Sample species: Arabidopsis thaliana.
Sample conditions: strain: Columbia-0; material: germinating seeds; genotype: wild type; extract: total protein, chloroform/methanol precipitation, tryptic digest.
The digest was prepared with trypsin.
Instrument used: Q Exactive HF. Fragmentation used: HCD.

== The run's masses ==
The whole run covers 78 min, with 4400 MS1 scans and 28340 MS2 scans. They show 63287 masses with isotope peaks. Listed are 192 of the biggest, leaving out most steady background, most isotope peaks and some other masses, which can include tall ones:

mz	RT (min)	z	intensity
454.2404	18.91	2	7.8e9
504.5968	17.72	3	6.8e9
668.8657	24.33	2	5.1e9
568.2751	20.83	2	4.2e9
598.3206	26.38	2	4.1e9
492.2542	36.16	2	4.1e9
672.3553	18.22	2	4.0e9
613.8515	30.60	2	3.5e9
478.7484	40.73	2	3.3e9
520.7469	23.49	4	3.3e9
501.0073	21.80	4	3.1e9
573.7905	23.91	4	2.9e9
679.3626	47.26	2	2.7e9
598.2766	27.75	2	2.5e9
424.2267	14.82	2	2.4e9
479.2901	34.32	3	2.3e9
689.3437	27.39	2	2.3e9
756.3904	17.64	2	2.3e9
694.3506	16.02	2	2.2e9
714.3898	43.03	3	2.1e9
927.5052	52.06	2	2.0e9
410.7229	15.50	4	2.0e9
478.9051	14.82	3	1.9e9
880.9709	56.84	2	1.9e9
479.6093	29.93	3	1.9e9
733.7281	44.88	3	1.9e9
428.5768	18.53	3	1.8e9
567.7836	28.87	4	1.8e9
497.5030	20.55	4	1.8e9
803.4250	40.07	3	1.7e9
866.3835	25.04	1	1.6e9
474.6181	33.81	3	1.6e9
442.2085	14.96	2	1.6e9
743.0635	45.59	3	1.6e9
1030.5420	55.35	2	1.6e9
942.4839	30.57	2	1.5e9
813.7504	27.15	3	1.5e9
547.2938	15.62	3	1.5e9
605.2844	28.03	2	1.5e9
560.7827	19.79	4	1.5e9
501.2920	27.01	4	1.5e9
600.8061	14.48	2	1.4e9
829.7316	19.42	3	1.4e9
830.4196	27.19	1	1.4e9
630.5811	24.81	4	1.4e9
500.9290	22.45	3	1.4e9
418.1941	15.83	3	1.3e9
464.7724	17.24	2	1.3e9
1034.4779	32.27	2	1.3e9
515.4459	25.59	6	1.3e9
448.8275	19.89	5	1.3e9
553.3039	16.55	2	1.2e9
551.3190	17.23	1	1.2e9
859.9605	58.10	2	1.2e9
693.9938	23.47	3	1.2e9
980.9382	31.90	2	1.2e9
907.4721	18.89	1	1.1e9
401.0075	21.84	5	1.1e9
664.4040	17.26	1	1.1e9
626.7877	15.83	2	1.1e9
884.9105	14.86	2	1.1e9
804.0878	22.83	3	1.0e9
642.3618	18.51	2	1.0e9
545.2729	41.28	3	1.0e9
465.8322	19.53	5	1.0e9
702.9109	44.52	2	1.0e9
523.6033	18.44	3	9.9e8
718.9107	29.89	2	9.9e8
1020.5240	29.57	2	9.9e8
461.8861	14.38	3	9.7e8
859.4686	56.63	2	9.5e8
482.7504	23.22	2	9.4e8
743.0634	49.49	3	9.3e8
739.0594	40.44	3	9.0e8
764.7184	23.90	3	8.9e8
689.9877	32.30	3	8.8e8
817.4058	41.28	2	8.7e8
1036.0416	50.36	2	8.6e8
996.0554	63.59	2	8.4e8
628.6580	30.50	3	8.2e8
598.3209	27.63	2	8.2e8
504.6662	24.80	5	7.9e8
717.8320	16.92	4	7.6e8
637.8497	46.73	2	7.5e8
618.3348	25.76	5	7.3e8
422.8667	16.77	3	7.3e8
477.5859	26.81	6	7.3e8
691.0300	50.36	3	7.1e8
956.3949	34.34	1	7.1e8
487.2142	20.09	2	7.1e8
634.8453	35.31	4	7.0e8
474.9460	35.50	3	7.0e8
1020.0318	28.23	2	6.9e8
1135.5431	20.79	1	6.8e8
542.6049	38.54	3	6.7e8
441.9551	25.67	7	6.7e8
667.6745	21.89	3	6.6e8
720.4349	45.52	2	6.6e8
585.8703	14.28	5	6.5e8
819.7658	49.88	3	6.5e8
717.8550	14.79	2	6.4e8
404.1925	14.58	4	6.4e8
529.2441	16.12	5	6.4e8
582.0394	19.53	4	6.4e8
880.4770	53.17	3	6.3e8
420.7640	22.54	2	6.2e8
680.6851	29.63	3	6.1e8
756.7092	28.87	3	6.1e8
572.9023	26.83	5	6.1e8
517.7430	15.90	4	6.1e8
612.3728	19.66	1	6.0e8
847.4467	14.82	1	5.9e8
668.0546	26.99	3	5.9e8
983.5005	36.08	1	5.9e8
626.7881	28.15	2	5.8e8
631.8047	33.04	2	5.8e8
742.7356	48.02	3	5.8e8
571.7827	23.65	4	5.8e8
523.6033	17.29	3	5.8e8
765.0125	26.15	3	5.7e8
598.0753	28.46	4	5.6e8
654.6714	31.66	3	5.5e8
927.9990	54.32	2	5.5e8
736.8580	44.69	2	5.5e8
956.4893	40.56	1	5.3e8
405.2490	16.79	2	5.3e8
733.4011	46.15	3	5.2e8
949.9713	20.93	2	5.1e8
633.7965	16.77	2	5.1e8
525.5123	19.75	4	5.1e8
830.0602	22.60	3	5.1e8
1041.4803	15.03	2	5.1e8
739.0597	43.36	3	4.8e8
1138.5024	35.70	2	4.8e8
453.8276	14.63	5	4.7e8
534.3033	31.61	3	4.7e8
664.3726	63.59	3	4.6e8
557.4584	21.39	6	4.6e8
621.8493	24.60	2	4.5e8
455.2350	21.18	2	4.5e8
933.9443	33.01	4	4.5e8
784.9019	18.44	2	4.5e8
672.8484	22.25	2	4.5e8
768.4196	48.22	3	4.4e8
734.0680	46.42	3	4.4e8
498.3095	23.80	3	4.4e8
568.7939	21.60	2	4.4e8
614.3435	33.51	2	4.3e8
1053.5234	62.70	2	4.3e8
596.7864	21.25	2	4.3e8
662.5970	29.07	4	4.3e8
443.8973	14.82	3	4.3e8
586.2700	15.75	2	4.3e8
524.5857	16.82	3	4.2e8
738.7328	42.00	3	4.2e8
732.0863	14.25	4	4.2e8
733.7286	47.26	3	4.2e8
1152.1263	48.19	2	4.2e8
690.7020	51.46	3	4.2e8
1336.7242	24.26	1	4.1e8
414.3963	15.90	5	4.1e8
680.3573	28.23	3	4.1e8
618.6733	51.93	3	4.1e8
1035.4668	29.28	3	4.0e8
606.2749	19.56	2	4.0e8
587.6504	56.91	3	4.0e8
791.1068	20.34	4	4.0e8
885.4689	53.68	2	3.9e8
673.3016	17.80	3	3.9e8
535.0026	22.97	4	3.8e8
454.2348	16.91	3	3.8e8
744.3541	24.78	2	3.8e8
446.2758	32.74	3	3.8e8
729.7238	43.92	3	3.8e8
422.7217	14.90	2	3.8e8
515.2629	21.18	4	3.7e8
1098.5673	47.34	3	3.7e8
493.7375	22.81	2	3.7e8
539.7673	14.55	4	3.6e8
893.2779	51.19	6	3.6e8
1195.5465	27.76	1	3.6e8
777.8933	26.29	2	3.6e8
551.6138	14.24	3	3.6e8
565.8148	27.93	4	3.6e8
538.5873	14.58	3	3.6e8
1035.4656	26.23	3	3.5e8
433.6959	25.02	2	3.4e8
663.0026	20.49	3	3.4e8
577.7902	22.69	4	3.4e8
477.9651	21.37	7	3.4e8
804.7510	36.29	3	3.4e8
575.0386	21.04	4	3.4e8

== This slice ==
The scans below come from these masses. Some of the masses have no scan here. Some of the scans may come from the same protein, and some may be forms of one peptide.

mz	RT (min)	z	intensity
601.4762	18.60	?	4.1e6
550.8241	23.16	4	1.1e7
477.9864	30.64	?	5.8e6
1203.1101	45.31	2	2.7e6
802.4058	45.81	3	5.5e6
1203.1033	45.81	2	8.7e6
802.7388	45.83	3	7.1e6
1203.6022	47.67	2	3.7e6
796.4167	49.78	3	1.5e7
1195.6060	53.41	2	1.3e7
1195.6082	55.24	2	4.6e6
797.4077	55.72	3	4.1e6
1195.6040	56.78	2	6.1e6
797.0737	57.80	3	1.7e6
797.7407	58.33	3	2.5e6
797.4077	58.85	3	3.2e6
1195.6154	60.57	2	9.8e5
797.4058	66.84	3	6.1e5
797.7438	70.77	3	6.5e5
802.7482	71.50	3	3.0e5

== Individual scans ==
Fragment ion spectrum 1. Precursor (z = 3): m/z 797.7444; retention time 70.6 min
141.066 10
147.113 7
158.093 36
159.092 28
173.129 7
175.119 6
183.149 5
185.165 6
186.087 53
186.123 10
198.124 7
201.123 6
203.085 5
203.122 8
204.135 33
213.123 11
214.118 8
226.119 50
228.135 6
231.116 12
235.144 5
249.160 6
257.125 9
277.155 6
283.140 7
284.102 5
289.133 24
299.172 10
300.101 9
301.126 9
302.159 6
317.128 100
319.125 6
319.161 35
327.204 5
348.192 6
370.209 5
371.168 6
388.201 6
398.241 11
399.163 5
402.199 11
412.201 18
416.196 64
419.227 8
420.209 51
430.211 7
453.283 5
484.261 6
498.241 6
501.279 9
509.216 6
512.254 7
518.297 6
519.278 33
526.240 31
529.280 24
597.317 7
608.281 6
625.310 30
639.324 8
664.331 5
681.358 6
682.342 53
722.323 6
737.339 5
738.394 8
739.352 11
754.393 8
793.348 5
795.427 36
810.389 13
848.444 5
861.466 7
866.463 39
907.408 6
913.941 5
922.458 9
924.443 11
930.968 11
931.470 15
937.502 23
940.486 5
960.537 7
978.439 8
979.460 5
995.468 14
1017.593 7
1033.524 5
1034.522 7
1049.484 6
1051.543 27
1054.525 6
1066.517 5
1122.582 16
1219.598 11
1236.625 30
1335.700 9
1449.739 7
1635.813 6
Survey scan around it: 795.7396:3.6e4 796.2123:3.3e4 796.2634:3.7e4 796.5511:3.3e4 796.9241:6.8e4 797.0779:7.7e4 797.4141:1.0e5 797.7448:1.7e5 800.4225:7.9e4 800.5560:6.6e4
Peak labels: y1 at 147.113, a2 at 158.093, immonium W at 159.092, internal VT-CO at 173.129, b2 at 186.087, y2-H2O at 186.123, internal PQ-CO at 198.124, internal VT at 201.123, internal AM at 203.085, internal MV-CO at 203.122, y2 at 204.135, internal NV at 214.118, internal PQ at 226.119, internal MV at 231.116, internal LY-CO at 249.160, internal ANA at 257.125, internal LY at 277.155, a3 at 289.133, b3-NH3 at 300.101, b3 at 317.128, y3 at 319.161, internal ALY at 348.192, internal NAAL at 370.209, internal NANA at 371.168, a4 at 388.201, y4-H2O at 402.199, internal PQW at 412.201, b4 at 416.196, internal AALY at 419.227, y4 at 420.209, b5-NH3 at 512.254, y5 at 519.278, internal PQWN at 526.240, b5 at 529.280, internal PQWNV at 625.310, y6-H2O at 664.331, y6 at 682.342, internal PQWNVN at 739.352, b7 at 754.393, y7 at 795.427, y8 at 866.463, b8-H2O at 922.458, y17^2 at 930.968, y17^2 13C at 931.470, y9 at 937.502, y10-H2O at 1033.524, y10-NH3 at 1034.522, y10 at 1051.543, b9 at 1054.525, y11 at 1122.582, y12-NH3 at 1219.598, y12 at 1236.625, y13 at 1335.700, y14 at 1449.739, y15 at 1635.813
Best hit: NAMVLPQWNVNANAALYVTN[+0.9840]GK selected as M+2
How sure: 0.90

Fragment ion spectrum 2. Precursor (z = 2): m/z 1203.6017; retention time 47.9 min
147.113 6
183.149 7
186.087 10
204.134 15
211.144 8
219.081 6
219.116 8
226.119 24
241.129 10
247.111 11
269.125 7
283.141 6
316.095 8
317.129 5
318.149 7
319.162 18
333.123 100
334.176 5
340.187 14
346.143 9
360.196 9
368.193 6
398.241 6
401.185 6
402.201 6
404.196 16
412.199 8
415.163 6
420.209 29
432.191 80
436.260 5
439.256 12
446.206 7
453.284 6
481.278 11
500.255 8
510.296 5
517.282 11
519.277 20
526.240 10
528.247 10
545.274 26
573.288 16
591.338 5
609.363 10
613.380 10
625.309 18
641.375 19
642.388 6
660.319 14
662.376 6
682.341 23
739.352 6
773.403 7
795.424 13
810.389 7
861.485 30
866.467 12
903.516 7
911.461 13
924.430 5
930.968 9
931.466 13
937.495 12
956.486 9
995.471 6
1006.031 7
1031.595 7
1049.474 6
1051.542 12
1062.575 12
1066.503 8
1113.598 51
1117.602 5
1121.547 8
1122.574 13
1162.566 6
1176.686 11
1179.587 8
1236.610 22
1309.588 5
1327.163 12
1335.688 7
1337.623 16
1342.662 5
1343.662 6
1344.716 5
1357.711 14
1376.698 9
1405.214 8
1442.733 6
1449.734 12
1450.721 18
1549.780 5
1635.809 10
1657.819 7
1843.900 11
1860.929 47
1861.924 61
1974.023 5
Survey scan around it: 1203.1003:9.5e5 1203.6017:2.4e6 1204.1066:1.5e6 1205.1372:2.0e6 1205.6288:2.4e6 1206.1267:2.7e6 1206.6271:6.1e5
Peak labels: y1 at 147.113, internal LP-CO at 183.149, b2 at 186.087, y2 at 204.134, internal LP at 211.144, internal AM[+15.9949] at 219.081, internal M[+15.9949]V-CO at 219.116, internal PQ at 226.119, internal M[+15.9949]V at 247.111, b3-CH4SO at 269.125, b3-NH3 at 316.095, internal AM[+15.9949]V at 318.149, y3 at 319.162, b3 at 333.123, internal M[+15.9949]VL at 360.196, b4-CH4SO at 368.193, y4-H2O at 402.201, a4 at 404.196, internal PQW at 412.199, b4-NH3 at 415.163, y4 at 420.209, b4 at 432.191, b5-CH4SO at 481.278, a5 at 517.282, y5 at 519.277, internal PQWN at 526.240, b5-NH3 at 528.247, b5 at 545.274, internal PQWNV at 625.309, y6 at 682.341, internal PQWNVN at 739.352, y7 at 795.424, y8 at 866.467, y17^2 at 930.968, y17^2 13C at 931.466, y9 at 937.495, y10 at 1051.542, y11 at 1122.574, y13 at 1335.688, b12-NH3 at 1337.623, y14 at 1449.734, y15 at 1635.809, y17-NH3 at 1843.900, y17 at 1860.929, y17 13C at 1861.924, y18 at 1974.023
Best hit: NAM[+15.9949]VLPQWNVNANAALYVTN[+0.9840]GK selected as M+1
How sure: 0.90

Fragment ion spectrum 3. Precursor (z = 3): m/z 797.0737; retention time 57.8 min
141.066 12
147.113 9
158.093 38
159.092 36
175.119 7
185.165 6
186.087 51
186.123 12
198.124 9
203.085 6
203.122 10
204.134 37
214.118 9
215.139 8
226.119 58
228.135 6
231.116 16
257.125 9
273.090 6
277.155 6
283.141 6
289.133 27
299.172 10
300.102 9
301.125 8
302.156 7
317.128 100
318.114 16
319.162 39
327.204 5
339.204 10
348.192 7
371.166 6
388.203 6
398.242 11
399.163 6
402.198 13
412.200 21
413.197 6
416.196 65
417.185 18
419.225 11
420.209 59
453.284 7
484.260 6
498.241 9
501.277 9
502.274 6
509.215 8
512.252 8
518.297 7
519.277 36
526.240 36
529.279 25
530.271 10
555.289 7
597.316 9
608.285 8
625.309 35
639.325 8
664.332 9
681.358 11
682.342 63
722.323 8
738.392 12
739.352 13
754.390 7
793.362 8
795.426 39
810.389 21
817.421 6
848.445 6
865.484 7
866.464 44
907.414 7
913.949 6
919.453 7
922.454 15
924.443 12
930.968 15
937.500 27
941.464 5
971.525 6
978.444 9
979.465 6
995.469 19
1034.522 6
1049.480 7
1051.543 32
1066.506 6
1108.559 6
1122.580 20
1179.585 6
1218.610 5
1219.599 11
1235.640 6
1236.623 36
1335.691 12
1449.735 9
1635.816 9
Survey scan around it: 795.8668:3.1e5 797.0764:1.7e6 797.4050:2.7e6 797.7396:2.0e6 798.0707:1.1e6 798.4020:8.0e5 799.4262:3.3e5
Peak labels: y1 at 147.113, a2 at 158.093, immonium W at 159.092, b2 at 186.087, y2-H2O at 186.123, internal PQ-CO at 198.124, internal AM at 203.085, internal MV-CO at 203.122, y2 at 204.134, internal NV at 214.118, internal PQ at 226.119, internal MV at 231.116, internal ANA at 257.125, internal LY at 277.155, a3 at 289.133, b3-NH3 at 300.102, internal AMV at 302.156, b3 at 317.128, y3 at 319.162, internal LPQ at 339.204, internal ALY at 348.192, internal NANA at 371.166, a4 at 388.203, y4-H2O at 402.198, internal PQW at 412.200, b4 at 416.196, y4 at 420.209, b5-NH3 at 512.252, y5 at 519.277, internal PQWN at 526.240, b5 at 529.279, internal PQWNV at 625.309, y6-H2O at 664.332, y6 at 682.342, internal PQWNVN at 739.352, b7 at 754.390, y7 at 795.426, y8-H2O at 848.445, y8 at 866.464, b8-H2O at 922.454, y17^2 at 930.968, y9 at 937.500, y10-NH3 at 1034.522, y10 at 1051.543, y11 at 1122.580, y12-H2O at 1218.610, y12-NH3 at 1219.599, y12 at 1236.623, y13 at 1335.691, y14 at 1449.735, y15 at 1635.816
Best hit: NAMVLPQWNVNANAALYVTN[+0.9840]GK
How sure: 0.99

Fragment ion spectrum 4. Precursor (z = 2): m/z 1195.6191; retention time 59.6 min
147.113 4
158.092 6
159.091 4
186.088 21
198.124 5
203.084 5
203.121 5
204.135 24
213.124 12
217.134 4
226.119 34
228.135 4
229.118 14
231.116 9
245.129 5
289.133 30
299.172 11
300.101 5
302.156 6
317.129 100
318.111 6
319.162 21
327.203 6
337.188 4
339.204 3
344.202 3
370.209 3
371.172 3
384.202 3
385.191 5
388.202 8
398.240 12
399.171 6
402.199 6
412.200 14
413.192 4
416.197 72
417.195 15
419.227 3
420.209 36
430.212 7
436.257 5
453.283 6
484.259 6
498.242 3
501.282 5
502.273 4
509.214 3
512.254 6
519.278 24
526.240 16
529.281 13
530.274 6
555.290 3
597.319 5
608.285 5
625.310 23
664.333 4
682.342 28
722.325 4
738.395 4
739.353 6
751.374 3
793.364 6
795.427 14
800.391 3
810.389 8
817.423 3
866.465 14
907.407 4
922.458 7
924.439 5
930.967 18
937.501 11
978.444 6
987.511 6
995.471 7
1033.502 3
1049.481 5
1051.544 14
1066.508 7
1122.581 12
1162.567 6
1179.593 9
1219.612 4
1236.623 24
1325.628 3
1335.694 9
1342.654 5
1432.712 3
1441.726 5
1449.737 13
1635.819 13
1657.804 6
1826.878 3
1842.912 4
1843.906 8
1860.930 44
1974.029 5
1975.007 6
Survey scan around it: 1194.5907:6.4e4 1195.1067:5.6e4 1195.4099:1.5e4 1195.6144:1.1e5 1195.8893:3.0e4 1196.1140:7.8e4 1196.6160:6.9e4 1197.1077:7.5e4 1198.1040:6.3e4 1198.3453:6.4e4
Peak labels: y1 at 147.113, a2 at 158.092, immonium W at 159.091, b2 at 186.088, internal PQ-CO at 198.124, internal AM at 203.084, internal MV-CO at 203.121, y2 at 204.135, internal PQ at 226.119, internal MV at 231.116, a3 at 289.133, b3-NH3 at 300.101, internal AMV at 302.156, b3 at 317.129, y3 at 319.162, internal LPQ at 339.204, internal MVL at 344.202, internal NAAL at 370.209, a4 at 388.202, b4-NH3 at 399.171, y4-H2O at 402.199, internal PQW at 412.200, b4 at 416.197, internal AALY at 419.227, y4 at 420.209, b5-NH3 at 512.254, y5 at 519.278, internal PQWN at 526.240, b5 at 529.281, internal PQWNV at 625.310, y6-H2O at 664.333, y6 at 682.342, internal PQWNVN at 739.353, y7 at 795.427, y8 at 866.465, b8-H2O at 922.458, y17^2 at 930.967, y9 at 937.501, y18^2 at 987.511, y10 at 1051.544, y11 at 1122.581, y12 at 1236.623, y13 at 1335.694, y14-NH3 at 1432.712, y14 at 1449.737, y15 at 1635.819, y17-H2O at 1842.912, y17-NH3 at 1843.906, y17 at 1860.930
Best hit: NAMVLPQWNVNANAALYVTN[+0.9840]GK selected as M+1
How sure: 0.75
Not ruled out: other 0.25

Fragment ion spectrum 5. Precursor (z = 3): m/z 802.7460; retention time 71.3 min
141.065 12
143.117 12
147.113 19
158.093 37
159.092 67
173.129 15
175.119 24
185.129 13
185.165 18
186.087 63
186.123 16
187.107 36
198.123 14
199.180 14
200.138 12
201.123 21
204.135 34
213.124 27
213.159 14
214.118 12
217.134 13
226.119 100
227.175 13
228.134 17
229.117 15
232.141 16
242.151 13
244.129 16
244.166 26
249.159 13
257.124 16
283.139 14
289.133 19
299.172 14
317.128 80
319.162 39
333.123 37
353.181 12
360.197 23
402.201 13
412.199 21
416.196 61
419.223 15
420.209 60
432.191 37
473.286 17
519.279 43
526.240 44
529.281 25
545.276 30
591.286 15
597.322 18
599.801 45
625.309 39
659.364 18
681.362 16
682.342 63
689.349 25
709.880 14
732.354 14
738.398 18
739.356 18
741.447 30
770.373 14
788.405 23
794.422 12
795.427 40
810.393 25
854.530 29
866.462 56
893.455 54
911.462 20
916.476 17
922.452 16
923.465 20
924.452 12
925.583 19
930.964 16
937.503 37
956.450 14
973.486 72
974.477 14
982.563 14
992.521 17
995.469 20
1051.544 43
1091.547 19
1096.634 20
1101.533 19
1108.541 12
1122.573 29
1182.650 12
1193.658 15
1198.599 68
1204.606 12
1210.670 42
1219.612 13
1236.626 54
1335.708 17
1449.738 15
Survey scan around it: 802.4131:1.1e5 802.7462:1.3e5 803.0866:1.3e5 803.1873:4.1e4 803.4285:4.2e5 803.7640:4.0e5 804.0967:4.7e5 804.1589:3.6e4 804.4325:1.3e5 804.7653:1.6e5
Peak labels: y1 at 147.113, a2 at 158.093, immonium W at 159.092, b2 at 186.087, y2-H2O at 186.123, y2-NH3 at 187.107, y2 at 204.135, internal ANA at 257.124, y3 at 319.162, b3 at 333.123, internal M[+15.9949]VL at 360.197, y4-H2O at 402.201, internal PQW at 412.199, y4 at 420.209, b4 at 432.191, y5 at 519.279, internal PQWN at 526.240, b5 at 545.276, b6-NH3 at 625.309, y6 at 682.342, internal PQWNVN at 739.356, y7 at 795.427, y8 at 866.462, y17-NH3^2 at 922.452, y17^2 at 930.964, y9 at 937.503, y10 at 1051.544, y11 at 1122.573, y12 at 1236.626, y14 at 1449.738
Best hit: NAM[+15.9949]VLPQWNVNANAALYVTN[+0.9840]GK selected as M+1
How sure: 0.90

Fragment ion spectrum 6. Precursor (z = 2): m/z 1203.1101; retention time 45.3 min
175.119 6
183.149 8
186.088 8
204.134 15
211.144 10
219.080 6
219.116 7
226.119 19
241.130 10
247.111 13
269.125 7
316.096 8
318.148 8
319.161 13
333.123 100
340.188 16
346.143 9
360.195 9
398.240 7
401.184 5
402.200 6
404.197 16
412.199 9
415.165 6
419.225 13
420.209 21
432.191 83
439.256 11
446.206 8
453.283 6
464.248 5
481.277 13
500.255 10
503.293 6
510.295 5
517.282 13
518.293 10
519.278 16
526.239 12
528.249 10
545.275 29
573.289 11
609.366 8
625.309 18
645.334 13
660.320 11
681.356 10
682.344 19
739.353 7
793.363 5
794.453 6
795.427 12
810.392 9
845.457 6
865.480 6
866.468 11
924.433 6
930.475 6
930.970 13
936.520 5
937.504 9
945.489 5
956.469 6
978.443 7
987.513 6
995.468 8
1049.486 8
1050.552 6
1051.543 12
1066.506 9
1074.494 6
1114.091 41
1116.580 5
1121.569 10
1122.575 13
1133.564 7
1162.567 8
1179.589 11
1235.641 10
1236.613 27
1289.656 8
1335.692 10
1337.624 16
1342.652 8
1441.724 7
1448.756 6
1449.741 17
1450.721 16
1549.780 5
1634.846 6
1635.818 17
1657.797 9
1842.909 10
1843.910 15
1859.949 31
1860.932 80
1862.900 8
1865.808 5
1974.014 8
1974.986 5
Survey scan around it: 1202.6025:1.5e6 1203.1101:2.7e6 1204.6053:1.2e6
Compared with scan 3, the neutral mass is about 16.01 Da heavier. Recurring here: scan 3's y9, y10, y11, y12, y13, y14, y15 and y17^2. Moved by the same mass: that scan's b4 to 432.191, b5 to 545.275.
Peak labels: internal LP-CO at 183.149, b2 at 186.088, y2 at 204.134, internal LP at 211.144, internal AM[+15.9949] at 219.080, internal M[+15.9949]V-CO at 219.116, internal PQ at 226.119, internal M[+15.9949]V at 247.111, b3-CH4SO at 269.125, b3-NH3 at 316.096, internal AM[+15.9949]V at 318.148, y3 at 319.161, b3 at 333.123, internal M[+15.9949]VL at 360.195, y4-H2O at 402.200, a4 at 404.197, internal PQW at 412.199, b4-NH3 at 415.165, y4 at 420.209, b4 at 432.191, b5-CH4SO at 481.277, a5 at 517.282, y5 at 519.278, internal PQWN at 526.239, b5-NH3 at 528.249, b5 at 545.275, b6-NH3 at 625.309, y6 at 682.344, internal PQWNVN at 739.353, y7 at 795.427, y8 at 866.468, y17^2 at 930.970, y9 at 937.504, b8 at 956.469, y18^2 at 987.513, y10 at 1051.543, y11 at 1122.575, y12 at 1236.613, y13 at 1335.692, b12-NH3 at 1337.624, y14 at 1449.741, y15 at 1635.818, y17-H2O at 1842.909, y17-NH3 at 1843.910, y17 at 1860.932, y18 at 1974.014
Best hit: NAM[+15.9949]VLPQWNVNANAALYVTN[+0.9840]GK
How sure: 0.99

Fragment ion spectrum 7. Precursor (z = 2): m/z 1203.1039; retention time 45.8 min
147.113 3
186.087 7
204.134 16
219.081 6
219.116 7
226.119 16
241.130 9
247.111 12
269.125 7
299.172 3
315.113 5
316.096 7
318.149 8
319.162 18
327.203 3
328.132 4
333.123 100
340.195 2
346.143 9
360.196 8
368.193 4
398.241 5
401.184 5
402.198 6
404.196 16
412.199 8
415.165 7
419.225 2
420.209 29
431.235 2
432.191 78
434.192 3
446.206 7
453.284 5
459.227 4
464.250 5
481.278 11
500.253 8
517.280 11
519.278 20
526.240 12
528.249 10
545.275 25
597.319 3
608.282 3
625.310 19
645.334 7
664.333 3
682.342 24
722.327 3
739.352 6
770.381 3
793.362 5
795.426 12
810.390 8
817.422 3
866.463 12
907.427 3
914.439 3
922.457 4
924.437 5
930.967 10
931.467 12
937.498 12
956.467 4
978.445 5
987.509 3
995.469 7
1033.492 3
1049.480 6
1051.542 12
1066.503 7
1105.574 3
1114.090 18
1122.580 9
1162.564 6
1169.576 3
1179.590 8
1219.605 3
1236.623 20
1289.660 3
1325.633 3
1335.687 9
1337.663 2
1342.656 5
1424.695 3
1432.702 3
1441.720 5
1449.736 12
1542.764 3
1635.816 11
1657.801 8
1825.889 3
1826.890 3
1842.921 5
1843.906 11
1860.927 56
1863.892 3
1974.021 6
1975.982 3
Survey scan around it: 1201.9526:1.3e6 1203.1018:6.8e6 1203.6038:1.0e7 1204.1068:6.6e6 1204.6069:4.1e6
The same precursor as scan 6. Recurring here: that scan's y12, y13, y14, y15, y17, y17^2, y18 and y18^2.
Peak labels: y1 at 147.113, b2 at 186.087, y2 at 204.134, internal AM[+15.9949] at 219.081, internal M[+15.9949]V-CO at 219.116, internal PQ at 226.119, internal M[+15.9949]V at 247.111, b3-CH4SO at 269.125, b3-H2O at 315.113, b3-NH3 at 316.096, internal AM[+15.9949]V at 318.149, y3 at 319.162, b3 at 333.123, internal M[+15.9949]VL at 360.196, b4-CH4SO at 368.193, y4-H2O at 402.198, a4 at 404.196, internal PQW at 412.199, b4-NH3 at 415.165, y4 at 420.209, internal AM[+15.9949]VL at 431.235, b4 at 432.191, b5-CH4SO at 481.278, a5 at 517.280, y5 at 519.278, internal PQWN at 526.240, b5-NH3 at 528.249, b5 at 545.275, internal PQWNV at 625.310, y6-H2O at 664.333, y6 at 682.342, internal PQWNVN at 739.352, b7 at 770.381, y7 at 795.426, y8 at 866.463, y17-NH3^2 at 922.457, y17^2 at 930.967, y17^2 13C at 931.467, y9 at 937.498, b8 at 956.467, y18^2 at 987.509, y10 at 1051.542, b10-CH4SO at 1105.574, y11 at 1122.580, b10 at 1169.576, y12-NH3 at 1219.605, y12 at 1236.623, y13 at 1335.687, y14-NH3 at 1432.702, y14 at 1449.736, y15 at 1635.816, y17-H2O at 1842.921, y17-NH3 at 1843.906, y17 at 1860.927, y18 at 1974.021
Best hit: NAM[+15.9949]VLPQWNVNANAALYVTN[+0.9840]GK
How sure: 0.99

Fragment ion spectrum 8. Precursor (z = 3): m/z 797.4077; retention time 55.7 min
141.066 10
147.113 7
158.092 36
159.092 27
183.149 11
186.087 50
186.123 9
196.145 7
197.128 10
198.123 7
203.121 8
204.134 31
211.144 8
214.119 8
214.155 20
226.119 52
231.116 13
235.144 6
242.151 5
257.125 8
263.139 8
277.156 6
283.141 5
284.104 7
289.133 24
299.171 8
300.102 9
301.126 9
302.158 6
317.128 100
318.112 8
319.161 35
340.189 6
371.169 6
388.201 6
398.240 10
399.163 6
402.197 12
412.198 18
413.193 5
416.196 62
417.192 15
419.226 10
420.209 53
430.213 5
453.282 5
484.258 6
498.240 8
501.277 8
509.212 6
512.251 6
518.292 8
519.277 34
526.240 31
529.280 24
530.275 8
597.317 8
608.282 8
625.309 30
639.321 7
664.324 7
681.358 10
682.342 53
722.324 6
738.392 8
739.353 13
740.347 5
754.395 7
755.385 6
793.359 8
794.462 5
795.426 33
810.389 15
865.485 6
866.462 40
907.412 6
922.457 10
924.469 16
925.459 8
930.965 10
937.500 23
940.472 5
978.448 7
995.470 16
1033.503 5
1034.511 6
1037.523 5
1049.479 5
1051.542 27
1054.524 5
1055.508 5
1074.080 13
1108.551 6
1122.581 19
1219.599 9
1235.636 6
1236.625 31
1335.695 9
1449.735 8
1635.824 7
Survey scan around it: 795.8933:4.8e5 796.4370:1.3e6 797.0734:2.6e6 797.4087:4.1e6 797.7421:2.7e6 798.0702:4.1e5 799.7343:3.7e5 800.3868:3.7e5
Peak labels: y1 at 147.113, a2 at 158.092, immonium W at 159.092, internal LP-CO at 183.149, b2 at 186.087, y2-H2O at 186.123, internal PQ-CO at 198.123, internal MV-CO at 203.121, y2 at 204.134, internal LP at 211.144, internal NV at 214.119, internal PQ at 226.119, internal MV at 231.116, internal YV-CO at 235.144, internal ANA at 257.125, internal YV at 263.139, internal LY at 277.156, a3 at 289.133, b3-NH3 at 300.102, b3 at 317.128, y3 at 319.161, internal NANA at 371.169, a4 at 388.201, y4-H2O at 402.197, internal PQW at 412.198, b4 at 416.196, internal AALY at 419.226, y4 at 420.209, b5-NH3 at 512.251, y5 at 519.277, internal PQWN at 526.240, b5 at 529.280, internal PQWNV at 625.309, y6-H2O at 664.324, y6 at 682.342, internal PQWNVN at 739.353, b7 at 754.395, y7 at 795.426, y8 at 866.462, b8-H2O at 922.457, y17^2 at 930.965, y9 at 937.500, b8 at 940.472, y10-NH3 at 1034.511, y10 at 1051.542, b9 at 1054.524, y11 at 1122.581, y12-NH3 at 1219.599, y12 at 1236.625, y13 at 1335.695, y14 at 1449.735, y15 at 1635.824
Best hit: NAMVLPQWNVNANAALYVTN[+0.9840]GK selected as M+1
How sure: 0.90

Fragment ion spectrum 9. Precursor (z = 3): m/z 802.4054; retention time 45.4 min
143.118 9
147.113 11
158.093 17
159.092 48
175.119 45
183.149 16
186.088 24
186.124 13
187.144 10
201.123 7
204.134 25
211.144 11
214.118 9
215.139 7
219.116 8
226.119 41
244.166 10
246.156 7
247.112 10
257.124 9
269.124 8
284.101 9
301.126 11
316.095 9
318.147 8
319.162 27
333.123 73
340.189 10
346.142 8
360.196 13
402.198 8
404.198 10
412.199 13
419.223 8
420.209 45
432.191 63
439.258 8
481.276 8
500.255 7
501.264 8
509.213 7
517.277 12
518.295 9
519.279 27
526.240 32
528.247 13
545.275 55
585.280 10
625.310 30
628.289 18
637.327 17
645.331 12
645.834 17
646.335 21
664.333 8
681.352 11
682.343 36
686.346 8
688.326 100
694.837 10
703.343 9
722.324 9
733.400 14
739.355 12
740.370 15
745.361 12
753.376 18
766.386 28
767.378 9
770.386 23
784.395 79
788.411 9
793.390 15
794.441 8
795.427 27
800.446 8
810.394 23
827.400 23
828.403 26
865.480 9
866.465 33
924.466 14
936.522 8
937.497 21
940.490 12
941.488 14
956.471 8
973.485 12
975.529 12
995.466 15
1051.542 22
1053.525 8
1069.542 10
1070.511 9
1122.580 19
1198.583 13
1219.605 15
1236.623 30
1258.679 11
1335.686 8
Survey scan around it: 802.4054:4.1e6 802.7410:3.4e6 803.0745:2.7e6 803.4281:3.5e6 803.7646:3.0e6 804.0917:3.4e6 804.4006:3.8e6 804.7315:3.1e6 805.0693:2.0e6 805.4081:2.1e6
The same neutral mass as scan 7, at another charge and at about the same time. Shared peaks include scan 7's y6, y7, y8, y9, y10, y11, y12 and y13.
Peak labels: y1 at 147.113, a2 at 158.093, immonium W at 159.092, internal LP-CO at 183.149, b2 at 186.088, y2-H2O at 186.124, internal VT at 201.123, y2 at 204.134, internal LP at 211.144, internal NV at 214.118, internal M[+15.9949]V-CO at 219.116, internal PQ at 226.119, internal M[+15.9949]V at 247.112, internal ANA at 257.124, b3-CH4SO at 269.124, b3-NH3 at 316.095, internal AM[+15.9949]V at 318.147, y3 at 319.162, b3 at 333.123, internal M[+15.9949]VL at 360.196, y4-H2O at 402.198, a4 at 404.198, internal PQW at 412.199, y4 at 420.209, b4 at 432.191, b5-CH4SO at 481.276, y5-H2O at 501.264, a5 at 517.277, y5 at 519.279, internal PQWN at 526.240, b5-NH3 at 528.247, b5 at 545.275, internal PQWNV at 625.310, y6-H2O at 664.333, y6 at 682.343, internal PQWNVN at 739.355, b7 at 770.386, y7 at 795.427, y8 at 866.465, y9 at 937.497, b8 at 956.471, y10 at 1051.542, b9 at 1070.511, y11 at 1122.580, y12-NH3 at 1219.605, y12 at 1236.623, y13 at 1335.686
Best hit: NAM[+15.9949]VLPQWNVNANAALYVTN[+0.9840]GK
How sure: 0.99

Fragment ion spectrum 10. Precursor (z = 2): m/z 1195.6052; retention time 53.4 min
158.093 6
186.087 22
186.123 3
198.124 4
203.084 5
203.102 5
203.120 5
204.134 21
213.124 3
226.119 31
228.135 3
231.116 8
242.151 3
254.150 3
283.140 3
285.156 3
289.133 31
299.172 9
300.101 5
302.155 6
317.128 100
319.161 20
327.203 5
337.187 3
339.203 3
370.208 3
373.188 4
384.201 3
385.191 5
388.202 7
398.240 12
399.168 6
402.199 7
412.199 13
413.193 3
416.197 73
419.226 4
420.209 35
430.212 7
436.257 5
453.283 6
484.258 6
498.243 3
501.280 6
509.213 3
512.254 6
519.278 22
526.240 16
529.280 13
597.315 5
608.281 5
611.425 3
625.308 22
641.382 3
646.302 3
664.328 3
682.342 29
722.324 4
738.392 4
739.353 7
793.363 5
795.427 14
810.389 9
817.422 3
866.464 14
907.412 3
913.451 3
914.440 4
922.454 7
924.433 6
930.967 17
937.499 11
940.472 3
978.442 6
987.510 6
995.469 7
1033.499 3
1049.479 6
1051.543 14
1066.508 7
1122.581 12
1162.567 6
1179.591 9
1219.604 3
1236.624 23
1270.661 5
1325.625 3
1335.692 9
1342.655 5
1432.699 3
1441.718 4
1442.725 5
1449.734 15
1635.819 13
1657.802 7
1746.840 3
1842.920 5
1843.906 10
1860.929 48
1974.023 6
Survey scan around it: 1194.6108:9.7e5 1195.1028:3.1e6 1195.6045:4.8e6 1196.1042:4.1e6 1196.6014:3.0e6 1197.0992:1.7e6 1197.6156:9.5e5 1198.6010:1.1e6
Peak labels: a2 at 158.093, b2 at 186.087, y2-H2O at 186.123, internal PQ-CO at 198.124, internal AM at 203.084, internal MV-CO at 203.120, y2 at 204.134, internal PQ at 226.119, internal MV at 231.116, internal VNA at 285.156, a3 at 289.133, b3-NH3 at 300.101, internal AMV at 302.155, b3 at 317.128, y3 at 319.161, internal LPQ at 339.203, internal NAAL at 370.208, a4 at 388.202, b4-NH3 at 399.168, y4-H2O at 402.199, internal PQW at 412.199, b4 at 416.197, y4 at 420.209, b5-NH3 at 512.254, y5 at 519.278, internal PQWN at 526.240, b5 at 529.280, internal PQWNV at 625.308, y6-H2O at 664.328, y6 at 682.342, internal PQWNVN at 739.353, y7 at 795.427, y8 at 866.464, b8-H2O at 922.454, y17^2 at 930.967, y9 at 937.499, b8 at 940.472, y18^2 at 987.510, y10 at 1051.543, y11 at 1122.581, y12-NH3 at 1219.604, y12 at 1236.624, y13 at 1335.692, y14-NH3 at 1432.699, y14 at 1449.734, y15 at 1635.819, y16-NH3 at 1746.840, y17-H2O at 1842.920, y17-NH3 at 1843.906, y17 at 1860.929, y18 at 1974.023
Best hit: NAMVLPQWNVNANAALYVTN[+0.9840]GK selected as M+1
How sure: 0.90

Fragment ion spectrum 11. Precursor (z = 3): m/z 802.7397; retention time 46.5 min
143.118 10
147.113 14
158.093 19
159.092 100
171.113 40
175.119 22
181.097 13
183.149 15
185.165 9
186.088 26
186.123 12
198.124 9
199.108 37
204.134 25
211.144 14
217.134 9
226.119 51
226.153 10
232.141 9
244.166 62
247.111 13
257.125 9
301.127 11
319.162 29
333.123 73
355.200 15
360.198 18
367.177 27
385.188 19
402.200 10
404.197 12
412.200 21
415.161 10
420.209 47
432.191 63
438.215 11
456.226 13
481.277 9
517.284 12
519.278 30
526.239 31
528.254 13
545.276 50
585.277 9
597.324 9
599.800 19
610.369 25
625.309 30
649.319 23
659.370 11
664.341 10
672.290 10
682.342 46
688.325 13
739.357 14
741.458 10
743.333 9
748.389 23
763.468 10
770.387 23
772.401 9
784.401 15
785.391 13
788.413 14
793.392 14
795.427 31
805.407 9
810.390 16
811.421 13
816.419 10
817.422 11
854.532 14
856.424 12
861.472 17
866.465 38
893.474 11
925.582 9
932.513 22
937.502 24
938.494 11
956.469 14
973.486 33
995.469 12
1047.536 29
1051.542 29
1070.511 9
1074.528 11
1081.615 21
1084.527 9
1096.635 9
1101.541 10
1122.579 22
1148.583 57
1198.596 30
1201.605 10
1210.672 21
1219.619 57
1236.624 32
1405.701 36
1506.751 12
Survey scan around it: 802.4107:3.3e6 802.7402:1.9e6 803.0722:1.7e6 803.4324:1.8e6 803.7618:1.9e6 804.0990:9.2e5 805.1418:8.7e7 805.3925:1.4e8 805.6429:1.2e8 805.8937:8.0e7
Peak labels: y1 at 147.113, a2 at 158.093, immonium W at 159.092, internal LP-CO at 183.149, b2 at 186.088, y2-H2O at 186.123, internal PQ-CO at 198.124, y2 at 204.134, internal LP at 211.144, internal PQ at 226.119, internal M[+15.9949]V at 247.111, internal ANA at 257.125, y3 at 319.162, b3 at 333.123, internal M[+15.9949]VL at 360.198, y4-H2O at 402.200, a4 at 404.197, internal PQW at 412.200, b4-NH3 at 415.161, y4 at 420.209, b4 at 432.191, b5-CH4SO at 481.277, a5 at 517.284, y5 at 519.278, internal PQWN at 526.239, b5-NH3 at 528.254, b5 at 545.276, internal PQWNV at 625.309, y6 at 682.342, internal PQWNVN at 739.357, b7 at 770.387, y7 at 795.427, y8 at 866.465, y9 at 937.502, b8 at 956.469, y10 at 1051.542, b9 at 1070.511, y11 at 1122.579, b11-CH4SO at 1219.619, y12 at 1236.624
Best hit: NAM[+15.9949]VLPQWNVNANAALYVTN[+0.9840]GK selected as M+1
How sure: 0.90

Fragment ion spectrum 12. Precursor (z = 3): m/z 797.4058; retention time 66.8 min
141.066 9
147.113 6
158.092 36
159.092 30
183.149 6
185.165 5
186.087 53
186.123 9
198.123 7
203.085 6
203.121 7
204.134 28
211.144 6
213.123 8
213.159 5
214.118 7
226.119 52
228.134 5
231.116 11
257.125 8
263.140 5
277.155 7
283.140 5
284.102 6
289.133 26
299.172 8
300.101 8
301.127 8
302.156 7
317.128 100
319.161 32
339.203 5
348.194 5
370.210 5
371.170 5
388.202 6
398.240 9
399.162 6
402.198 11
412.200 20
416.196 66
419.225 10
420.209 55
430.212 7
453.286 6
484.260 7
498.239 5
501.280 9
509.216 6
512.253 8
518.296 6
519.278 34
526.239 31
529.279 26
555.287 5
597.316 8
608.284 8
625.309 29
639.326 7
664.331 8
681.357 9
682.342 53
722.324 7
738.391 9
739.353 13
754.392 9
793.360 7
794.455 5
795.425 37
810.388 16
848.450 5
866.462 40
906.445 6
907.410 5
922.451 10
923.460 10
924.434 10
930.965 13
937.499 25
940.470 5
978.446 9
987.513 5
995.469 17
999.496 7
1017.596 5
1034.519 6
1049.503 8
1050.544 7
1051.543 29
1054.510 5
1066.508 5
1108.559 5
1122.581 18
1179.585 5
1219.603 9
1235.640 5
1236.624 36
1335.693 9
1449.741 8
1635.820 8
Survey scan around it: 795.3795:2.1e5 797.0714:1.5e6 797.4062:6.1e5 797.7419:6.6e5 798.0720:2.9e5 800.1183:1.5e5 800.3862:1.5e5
Peak labels: y1 at 147.113, a2 at 158.092, immonium W at 159.092, internal LP-CO at 183.149, internal VL-CO at 185.165, b2 at 186.087, y2-H2O at 186.123, internal PQ-CO at 198.123, internal AM at 203.085, internal MV-CO at 203.121, y2 at 204.134, internal LP at 211.144, internal VL at 213.159, internal NV at 214.118, internal PQ at 226.119, internal MV at 231.116, internal ANA at 257.125, internal YV at 263.140, internal LY at 277.155, a3 at 289.133, b3-NH3 at 300.101, internal WN at 301.127, internal AMV at 302.156, b3 at 317.128, y3 at 319.161, internal LPQ at 339.203, internal ALY at 348.194, internal NAAL at 370.210, internal NANA at 371.170, a4 at 388.202, y4-H2O at 402.198, internal PQW at 412.200, b4 at 416.196, y4 at 420.209, b5-NH3 at 512.253, y5 at 519.278, internal PQWN at 526.239, b5 at 529.279, internal PQWNV at 625.309, y6-H2O at 664.331, y6 at 682.342, internal PQWNVN at 739.353, b7 at 754.392, y7 at 795.425, y8-H2O at 848.450, y8 at 866.462, y17^2 at 930.965, y9 at 937.499, b8 at 940.470, y18^2 at 987.513, y10-NH3 at 1034.519, y10 at 1051.543, b9 at 1054.510, y11 at 1122.581, y12-NH3 at 1219.603, y12 at 1236.624, y13 at 1335.693, y14 at 1449.741, y15 at 1635.820
Best hit: NAMVLPQWNVNANAALYVTN[+0.9840]GK selected as M+1
How sure: 0.90

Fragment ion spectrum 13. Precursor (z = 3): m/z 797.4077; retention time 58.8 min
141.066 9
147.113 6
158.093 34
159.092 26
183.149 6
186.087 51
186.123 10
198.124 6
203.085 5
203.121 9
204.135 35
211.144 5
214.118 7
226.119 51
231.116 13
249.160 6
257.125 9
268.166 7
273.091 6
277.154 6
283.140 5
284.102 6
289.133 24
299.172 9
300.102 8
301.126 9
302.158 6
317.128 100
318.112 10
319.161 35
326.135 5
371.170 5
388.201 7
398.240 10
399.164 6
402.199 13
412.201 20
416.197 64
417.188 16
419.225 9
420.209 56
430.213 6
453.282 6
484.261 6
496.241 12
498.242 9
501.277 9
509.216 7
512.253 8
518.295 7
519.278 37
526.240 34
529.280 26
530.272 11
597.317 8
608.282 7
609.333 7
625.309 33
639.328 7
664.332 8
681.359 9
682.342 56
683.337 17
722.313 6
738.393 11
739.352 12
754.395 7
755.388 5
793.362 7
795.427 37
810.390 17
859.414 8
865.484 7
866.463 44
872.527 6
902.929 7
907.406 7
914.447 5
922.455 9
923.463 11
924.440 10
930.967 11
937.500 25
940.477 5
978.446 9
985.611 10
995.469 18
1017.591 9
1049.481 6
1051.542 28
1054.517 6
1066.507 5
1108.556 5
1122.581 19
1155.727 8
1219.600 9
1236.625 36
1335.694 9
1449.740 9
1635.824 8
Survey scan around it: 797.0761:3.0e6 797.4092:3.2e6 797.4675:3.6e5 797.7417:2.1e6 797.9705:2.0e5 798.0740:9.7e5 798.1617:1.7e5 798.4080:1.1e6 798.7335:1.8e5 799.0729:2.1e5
Peak labels: y1 at 147.113, a2 at 158.093, immonium W at 159.092, internal LP-CO at 183.149, b2 at 186.087, y2-H2O at 186.123, internal PQ-CO at 198.124, internal AM at 203.085, internal MV-CO at 203.121, y2 at 204.135, internal LP at 211.144, internal NV at 214.118, internal PQ at 226.119, internal MV at 231.116, internal LY-CO at 249.160, internal ANA at 257.125, internal LY at 277.154, a3 at 289.133, b3-NH3 at 300.102, b3 at 317.128, y3 at 319.161, internal NANA at 371.170, a4 at 388.201, y4-H2O at 402.199, internal PQW at 412.201, b4 at 416.197, y4 at 420.209, b5-NH3 at 512.253, y5 at 519.278, internal PQWN at 526.240, b5 at 529.280, internal PQWNV at 625.309, y6-H2O at 664.332, y6 at 682.342, internal PQWNVN at 739.352, b7 at 754.395, y7 at 795.427, y8 at 866.463, b8-H2O at 922.455, b8-H2O 13C at 923.463, y17^2 at 930.967, y9 at 937.500, b8 at 940.477, y10 at 1051.542, b9 at 1054.517, y11 at 1122.581, y12-NH3 at 1219.600, y12 at 1236.625, y13 at 1335.694, y14 at 1449.740, y15 at 1635.824
Best hit: NAMVLPQWNVNANAALYVTN[+0.9840]GK selected as M+1
How sure: 0.90

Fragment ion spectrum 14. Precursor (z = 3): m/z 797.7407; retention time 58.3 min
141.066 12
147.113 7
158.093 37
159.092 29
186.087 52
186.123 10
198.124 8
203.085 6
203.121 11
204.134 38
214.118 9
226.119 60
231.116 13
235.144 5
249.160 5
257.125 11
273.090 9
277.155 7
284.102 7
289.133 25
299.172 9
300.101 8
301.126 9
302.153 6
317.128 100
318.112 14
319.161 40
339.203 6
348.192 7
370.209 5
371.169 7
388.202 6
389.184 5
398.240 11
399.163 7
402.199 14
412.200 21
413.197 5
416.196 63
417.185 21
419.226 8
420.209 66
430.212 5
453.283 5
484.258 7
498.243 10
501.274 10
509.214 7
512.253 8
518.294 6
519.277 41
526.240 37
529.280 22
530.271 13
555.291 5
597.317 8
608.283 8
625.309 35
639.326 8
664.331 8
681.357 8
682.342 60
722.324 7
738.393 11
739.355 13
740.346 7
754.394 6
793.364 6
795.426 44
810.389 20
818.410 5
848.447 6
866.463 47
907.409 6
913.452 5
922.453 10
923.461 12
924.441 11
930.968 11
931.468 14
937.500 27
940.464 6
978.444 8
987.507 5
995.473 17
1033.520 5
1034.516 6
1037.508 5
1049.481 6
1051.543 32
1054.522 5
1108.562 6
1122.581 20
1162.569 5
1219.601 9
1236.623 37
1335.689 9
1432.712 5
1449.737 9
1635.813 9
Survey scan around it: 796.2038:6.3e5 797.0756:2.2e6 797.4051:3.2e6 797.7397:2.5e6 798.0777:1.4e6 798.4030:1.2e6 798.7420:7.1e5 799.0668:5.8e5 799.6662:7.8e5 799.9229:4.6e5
Peak labels: y1 at 147.113, a2 at 158.093, immonium W at 159.092, b2 at 186.087, y2-H2O at 186.123, internal PQ-CO at 198.124, internal AM at 203.085, internal MV-CO at 203.121, y2 at 204.134, internal NV at 214.118, internal PQ at 226.119, internal MV at 231.116, internal LY-CO at 249.160, internal ANA at 257.125, internal LY at 277.155, a3 at 289.133, b3-NH3 at 300.101, internal AMV at 302.153, b3 at 317.128, y3 at 319.161, internal LPQ at 339.203, internal ALY at 348.192, internal NAAL at 370.209, internal NANA at 371.169, a4 at 388.202, y4-H2O at 402.199, internal PQW at 412.200, b4 at 416.196, internal AALY at 419.226, y4 at 420.209, b5-NH3 at 512.253, y5 at 519.277, internal PQWN at 526.240, b5 at 529.280, internal PQWNV at 625.309, y6-H2O at 664.331, y6 at 682.342, internal PQWNVN at 739.355, b7 at 754.394, y7 at 795.426, y15^2 at 818.410, y8-H2O at 848.447, y8 at 866.463, b8-H2O at 922.453, b8-H2O 13C at 923.461, y17^2 at 930.968, y17^2 13C at 931.468, y9 at 937.500, b8 at 940.464, y18^2 at 987.507, y10-NH3 at 1034.516, y10 at 1051.543, b9 at 1054.522, y11 at 1122.581, y12-NH3 at 1219.601, y12 at 1236.623, y13 at 1335.689, y14-NH3 at 1432.712, y14 at 1449.737, y15 at 1635.813
Best hit: NAMVLPQWNVNANAALYVTN[+0.9840]GK selected as M+2
How sure: 0.90

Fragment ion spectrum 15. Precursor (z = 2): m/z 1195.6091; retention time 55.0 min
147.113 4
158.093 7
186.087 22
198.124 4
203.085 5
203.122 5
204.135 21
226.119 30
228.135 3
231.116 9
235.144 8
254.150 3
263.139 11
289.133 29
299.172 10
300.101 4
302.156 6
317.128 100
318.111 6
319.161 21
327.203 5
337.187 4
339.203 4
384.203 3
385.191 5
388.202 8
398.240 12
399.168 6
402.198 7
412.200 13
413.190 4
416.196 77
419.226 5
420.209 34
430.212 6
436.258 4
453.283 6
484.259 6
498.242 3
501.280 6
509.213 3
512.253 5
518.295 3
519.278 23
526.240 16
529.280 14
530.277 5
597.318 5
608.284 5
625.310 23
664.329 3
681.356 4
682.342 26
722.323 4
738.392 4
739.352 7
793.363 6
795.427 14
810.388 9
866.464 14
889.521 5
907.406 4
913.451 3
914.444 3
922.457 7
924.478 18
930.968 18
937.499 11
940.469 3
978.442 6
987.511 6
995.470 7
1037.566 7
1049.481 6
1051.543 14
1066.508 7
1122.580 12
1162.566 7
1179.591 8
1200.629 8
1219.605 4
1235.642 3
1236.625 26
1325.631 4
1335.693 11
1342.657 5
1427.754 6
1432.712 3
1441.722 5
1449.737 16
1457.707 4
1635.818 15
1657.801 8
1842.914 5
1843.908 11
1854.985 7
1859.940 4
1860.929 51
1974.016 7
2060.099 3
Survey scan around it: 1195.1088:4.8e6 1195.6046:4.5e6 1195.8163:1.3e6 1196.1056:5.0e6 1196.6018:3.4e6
Peak labels: y1 at 147.113, a2 at 158.093, b2 at 186.087, internal PQ-CO at 198.124, internal AM at 203.085, internal MV-CO at 203.122, y2 at 204.135, internal PQ at 226.119, internal MV at 231.116, internal YV-CO at 235.144, internal YV at 263.139, a3 at 289.133, b3-NH3 at 300.101, internal AMV at 302.156, b3 at 317.128, y3 at 319.161, internal LPQ at 339.203, a4 at 388.202, b4-NH3 at 399.168, y4-H2O at 402.198, internal PQW at 412.200, b4 at 416.196, internal AALY at 419.226, y4 at 420.209, b5-NH3 at 512.253, y5 at 519.278, internal PQWN at 526.240, b5 at 529.280, internal PQWNV at 625.310, y6-H2O at 664.329, y6 at 682.342, internal PQWNVN at 739.352, y7 at 795.427, y8 at 866.464, b8-H2O at 922.457, y17^2 at 930.968, y9 at 937.499, b8 at 940.469, y18^2 at 987.511, y10 at 1051.543, y11 at 1122.580, y12-NH3 at 1219.605, y12 at 1236.625, y13 at 1335.693, y14-NH3 at 1432.712, y14 at 1449.737, y15 at 1635.818, y17-H2O at 1842.914, y17-NH3 at 1843.908, y17 at 1860.929, y18 at 1974.016
Best hit: NAMVLPQWNVNANAALYVTN[+0.9840]GK selected as M+1
How sure: 0.90

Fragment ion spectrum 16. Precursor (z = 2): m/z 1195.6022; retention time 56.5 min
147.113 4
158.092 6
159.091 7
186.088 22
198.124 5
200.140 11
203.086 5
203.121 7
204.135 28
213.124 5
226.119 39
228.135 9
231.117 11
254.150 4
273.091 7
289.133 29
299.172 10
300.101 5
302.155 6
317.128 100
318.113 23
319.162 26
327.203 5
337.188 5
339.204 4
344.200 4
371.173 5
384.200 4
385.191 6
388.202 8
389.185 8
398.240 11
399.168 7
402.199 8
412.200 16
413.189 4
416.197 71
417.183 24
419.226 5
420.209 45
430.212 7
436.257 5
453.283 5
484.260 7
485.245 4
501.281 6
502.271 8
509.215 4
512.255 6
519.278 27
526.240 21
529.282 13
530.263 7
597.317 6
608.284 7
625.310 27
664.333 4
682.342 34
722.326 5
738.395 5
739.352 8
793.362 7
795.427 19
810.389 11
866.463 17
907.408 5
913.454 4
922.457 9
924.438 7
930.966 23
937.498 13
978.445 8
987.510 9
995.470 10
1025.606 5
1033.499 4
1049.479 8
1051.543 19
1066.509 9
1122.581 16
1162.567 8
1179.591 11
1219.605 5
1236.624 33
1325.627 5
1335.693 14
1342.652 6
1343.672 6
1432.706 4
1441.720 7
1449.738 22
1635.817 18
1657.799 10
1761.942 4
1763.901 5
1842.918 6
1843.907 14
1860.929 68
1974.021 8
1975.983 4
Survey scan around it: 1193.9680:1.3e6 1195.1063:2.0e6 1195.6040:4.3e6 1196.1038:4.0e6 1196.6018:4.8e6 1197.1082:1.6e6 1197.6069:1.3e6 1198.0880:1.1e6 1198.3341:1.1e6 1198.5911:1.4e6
Peak labels: y1 at 147.113, a2 at 158.092, immonium W at 159.091, b2 at 186.088, internal PQ-CO at 198.124, internal AM at 203.086, internal MV-CO at 203.121, y2 at 204.135, internal PQ at 226.119, internal MV at 231.117, a3 at 289.133, b3-NH3 at 300.101, internal AMV at 302.155, b3 at 317.128, y3 at 319.162, internal LPQ at 339.204, internal MVL at 344.200, a4 at 388.202, b4-NH3 at 399.168, y4-H2O at 402.199, internal PQW at 412.200, b4 at 416.197, y4 at 420.209, b5-NH3 at 512.255, y5 at 519.278, internal PQWN at 526.240, b5 at 529.282, internal PQWNV at 625.310, y6-H2O at 664.333, y6 at 682.342, internal PQWNVN at 739.352, y7 at 795.427, y8 at 866.463, b8-H2O at 922.457, y17^2 at 930.966, y9 at 937.498, y18^2 at 987.510, y10 at 1051.543, y11 at 1122.581, y12-NH3 at 1219.605, y12 at 1236.624, y13 at 1335.693, y14-NH3 at 1432.706, y14 at 1449.738, y15 at 1635.817, y17-H2O at 1842.918, y17-NH3 at 1843.907, y17 at 1860.929, y18 at 1974.021
Best hit: NAMVLPQWNVNANAALYVTN[+0.9840]GK selected as M+1
How sure: 0.90

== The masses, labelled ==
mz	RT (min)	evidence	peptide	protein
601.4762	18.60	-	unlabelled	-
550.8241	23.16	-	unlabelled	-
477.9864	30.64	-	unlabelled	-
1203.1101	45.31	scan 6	NAM[+15.9949]VLPQWNVNANAALYVTN[+0.9840]GK	CRB
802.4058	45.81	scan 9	NAM[+15.9949]VLPQWNVNANAALYVTN[+0.9840]GK	CRB
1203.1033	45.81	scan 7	NAM[+15.9949]VLPQWNVNANAALYVTN[+0.9840]GK	CRB
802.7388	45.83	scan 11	NAM[+15.9949]VLPQWNVNANAALYVTN[+0.9840]GK selected as M+1	CRB
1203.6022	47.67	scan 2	NAM[+15.9949]VLPQWNVNANAALYVTN[+0.9840]GK selected as M+1	CRB
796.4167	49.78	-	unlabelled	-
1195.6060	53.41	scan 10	NAMVLPQWNVNANAALYVTN[+0.9840]GK selected as M+1	CRB
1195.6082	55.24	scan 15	NAMVLPQWNVNANAALYVTN[+0.9840]GK selected as M+1	CRB
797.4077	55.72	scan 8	NAMVLPQWNVNANAALYVTN[+0.9840]GK selected as M+1	CRB
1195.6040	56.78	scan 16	NAMVLPQWNVNANAALYVTN[+0.9840]GK selected as M+1	CRB
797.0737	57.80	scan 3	NAMVLPQWNVNANAALYVTN[+0.9840]GK	CRB
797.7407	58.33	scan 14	NAMVLPQWNVNANAALYVTN[+0.9840]GK selected as M+2	CRB
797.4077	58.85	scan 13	NAMVLPQWNVNANAALYVTN[+0.9840]GK selected as M+1	CRB
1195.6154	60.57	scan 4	NAMVLPQWNVNANAALYVTN[+0.9840]GK selected as M+1 (uncertain)	CRB, if the peptide is right
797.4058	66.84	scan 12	NAMVLPQWNVNANAALYVTN[+0.9840]GK selected as M+1	CRB
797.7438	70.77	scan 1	NAMVLPQWNVNANAALYVTN[+0.9840]GK selected as M+2	CRB
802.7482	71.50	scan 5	NAM[+15.9949]VLPQWNVNANAALYVTN[+0.9840]GK selected as M+1	CRB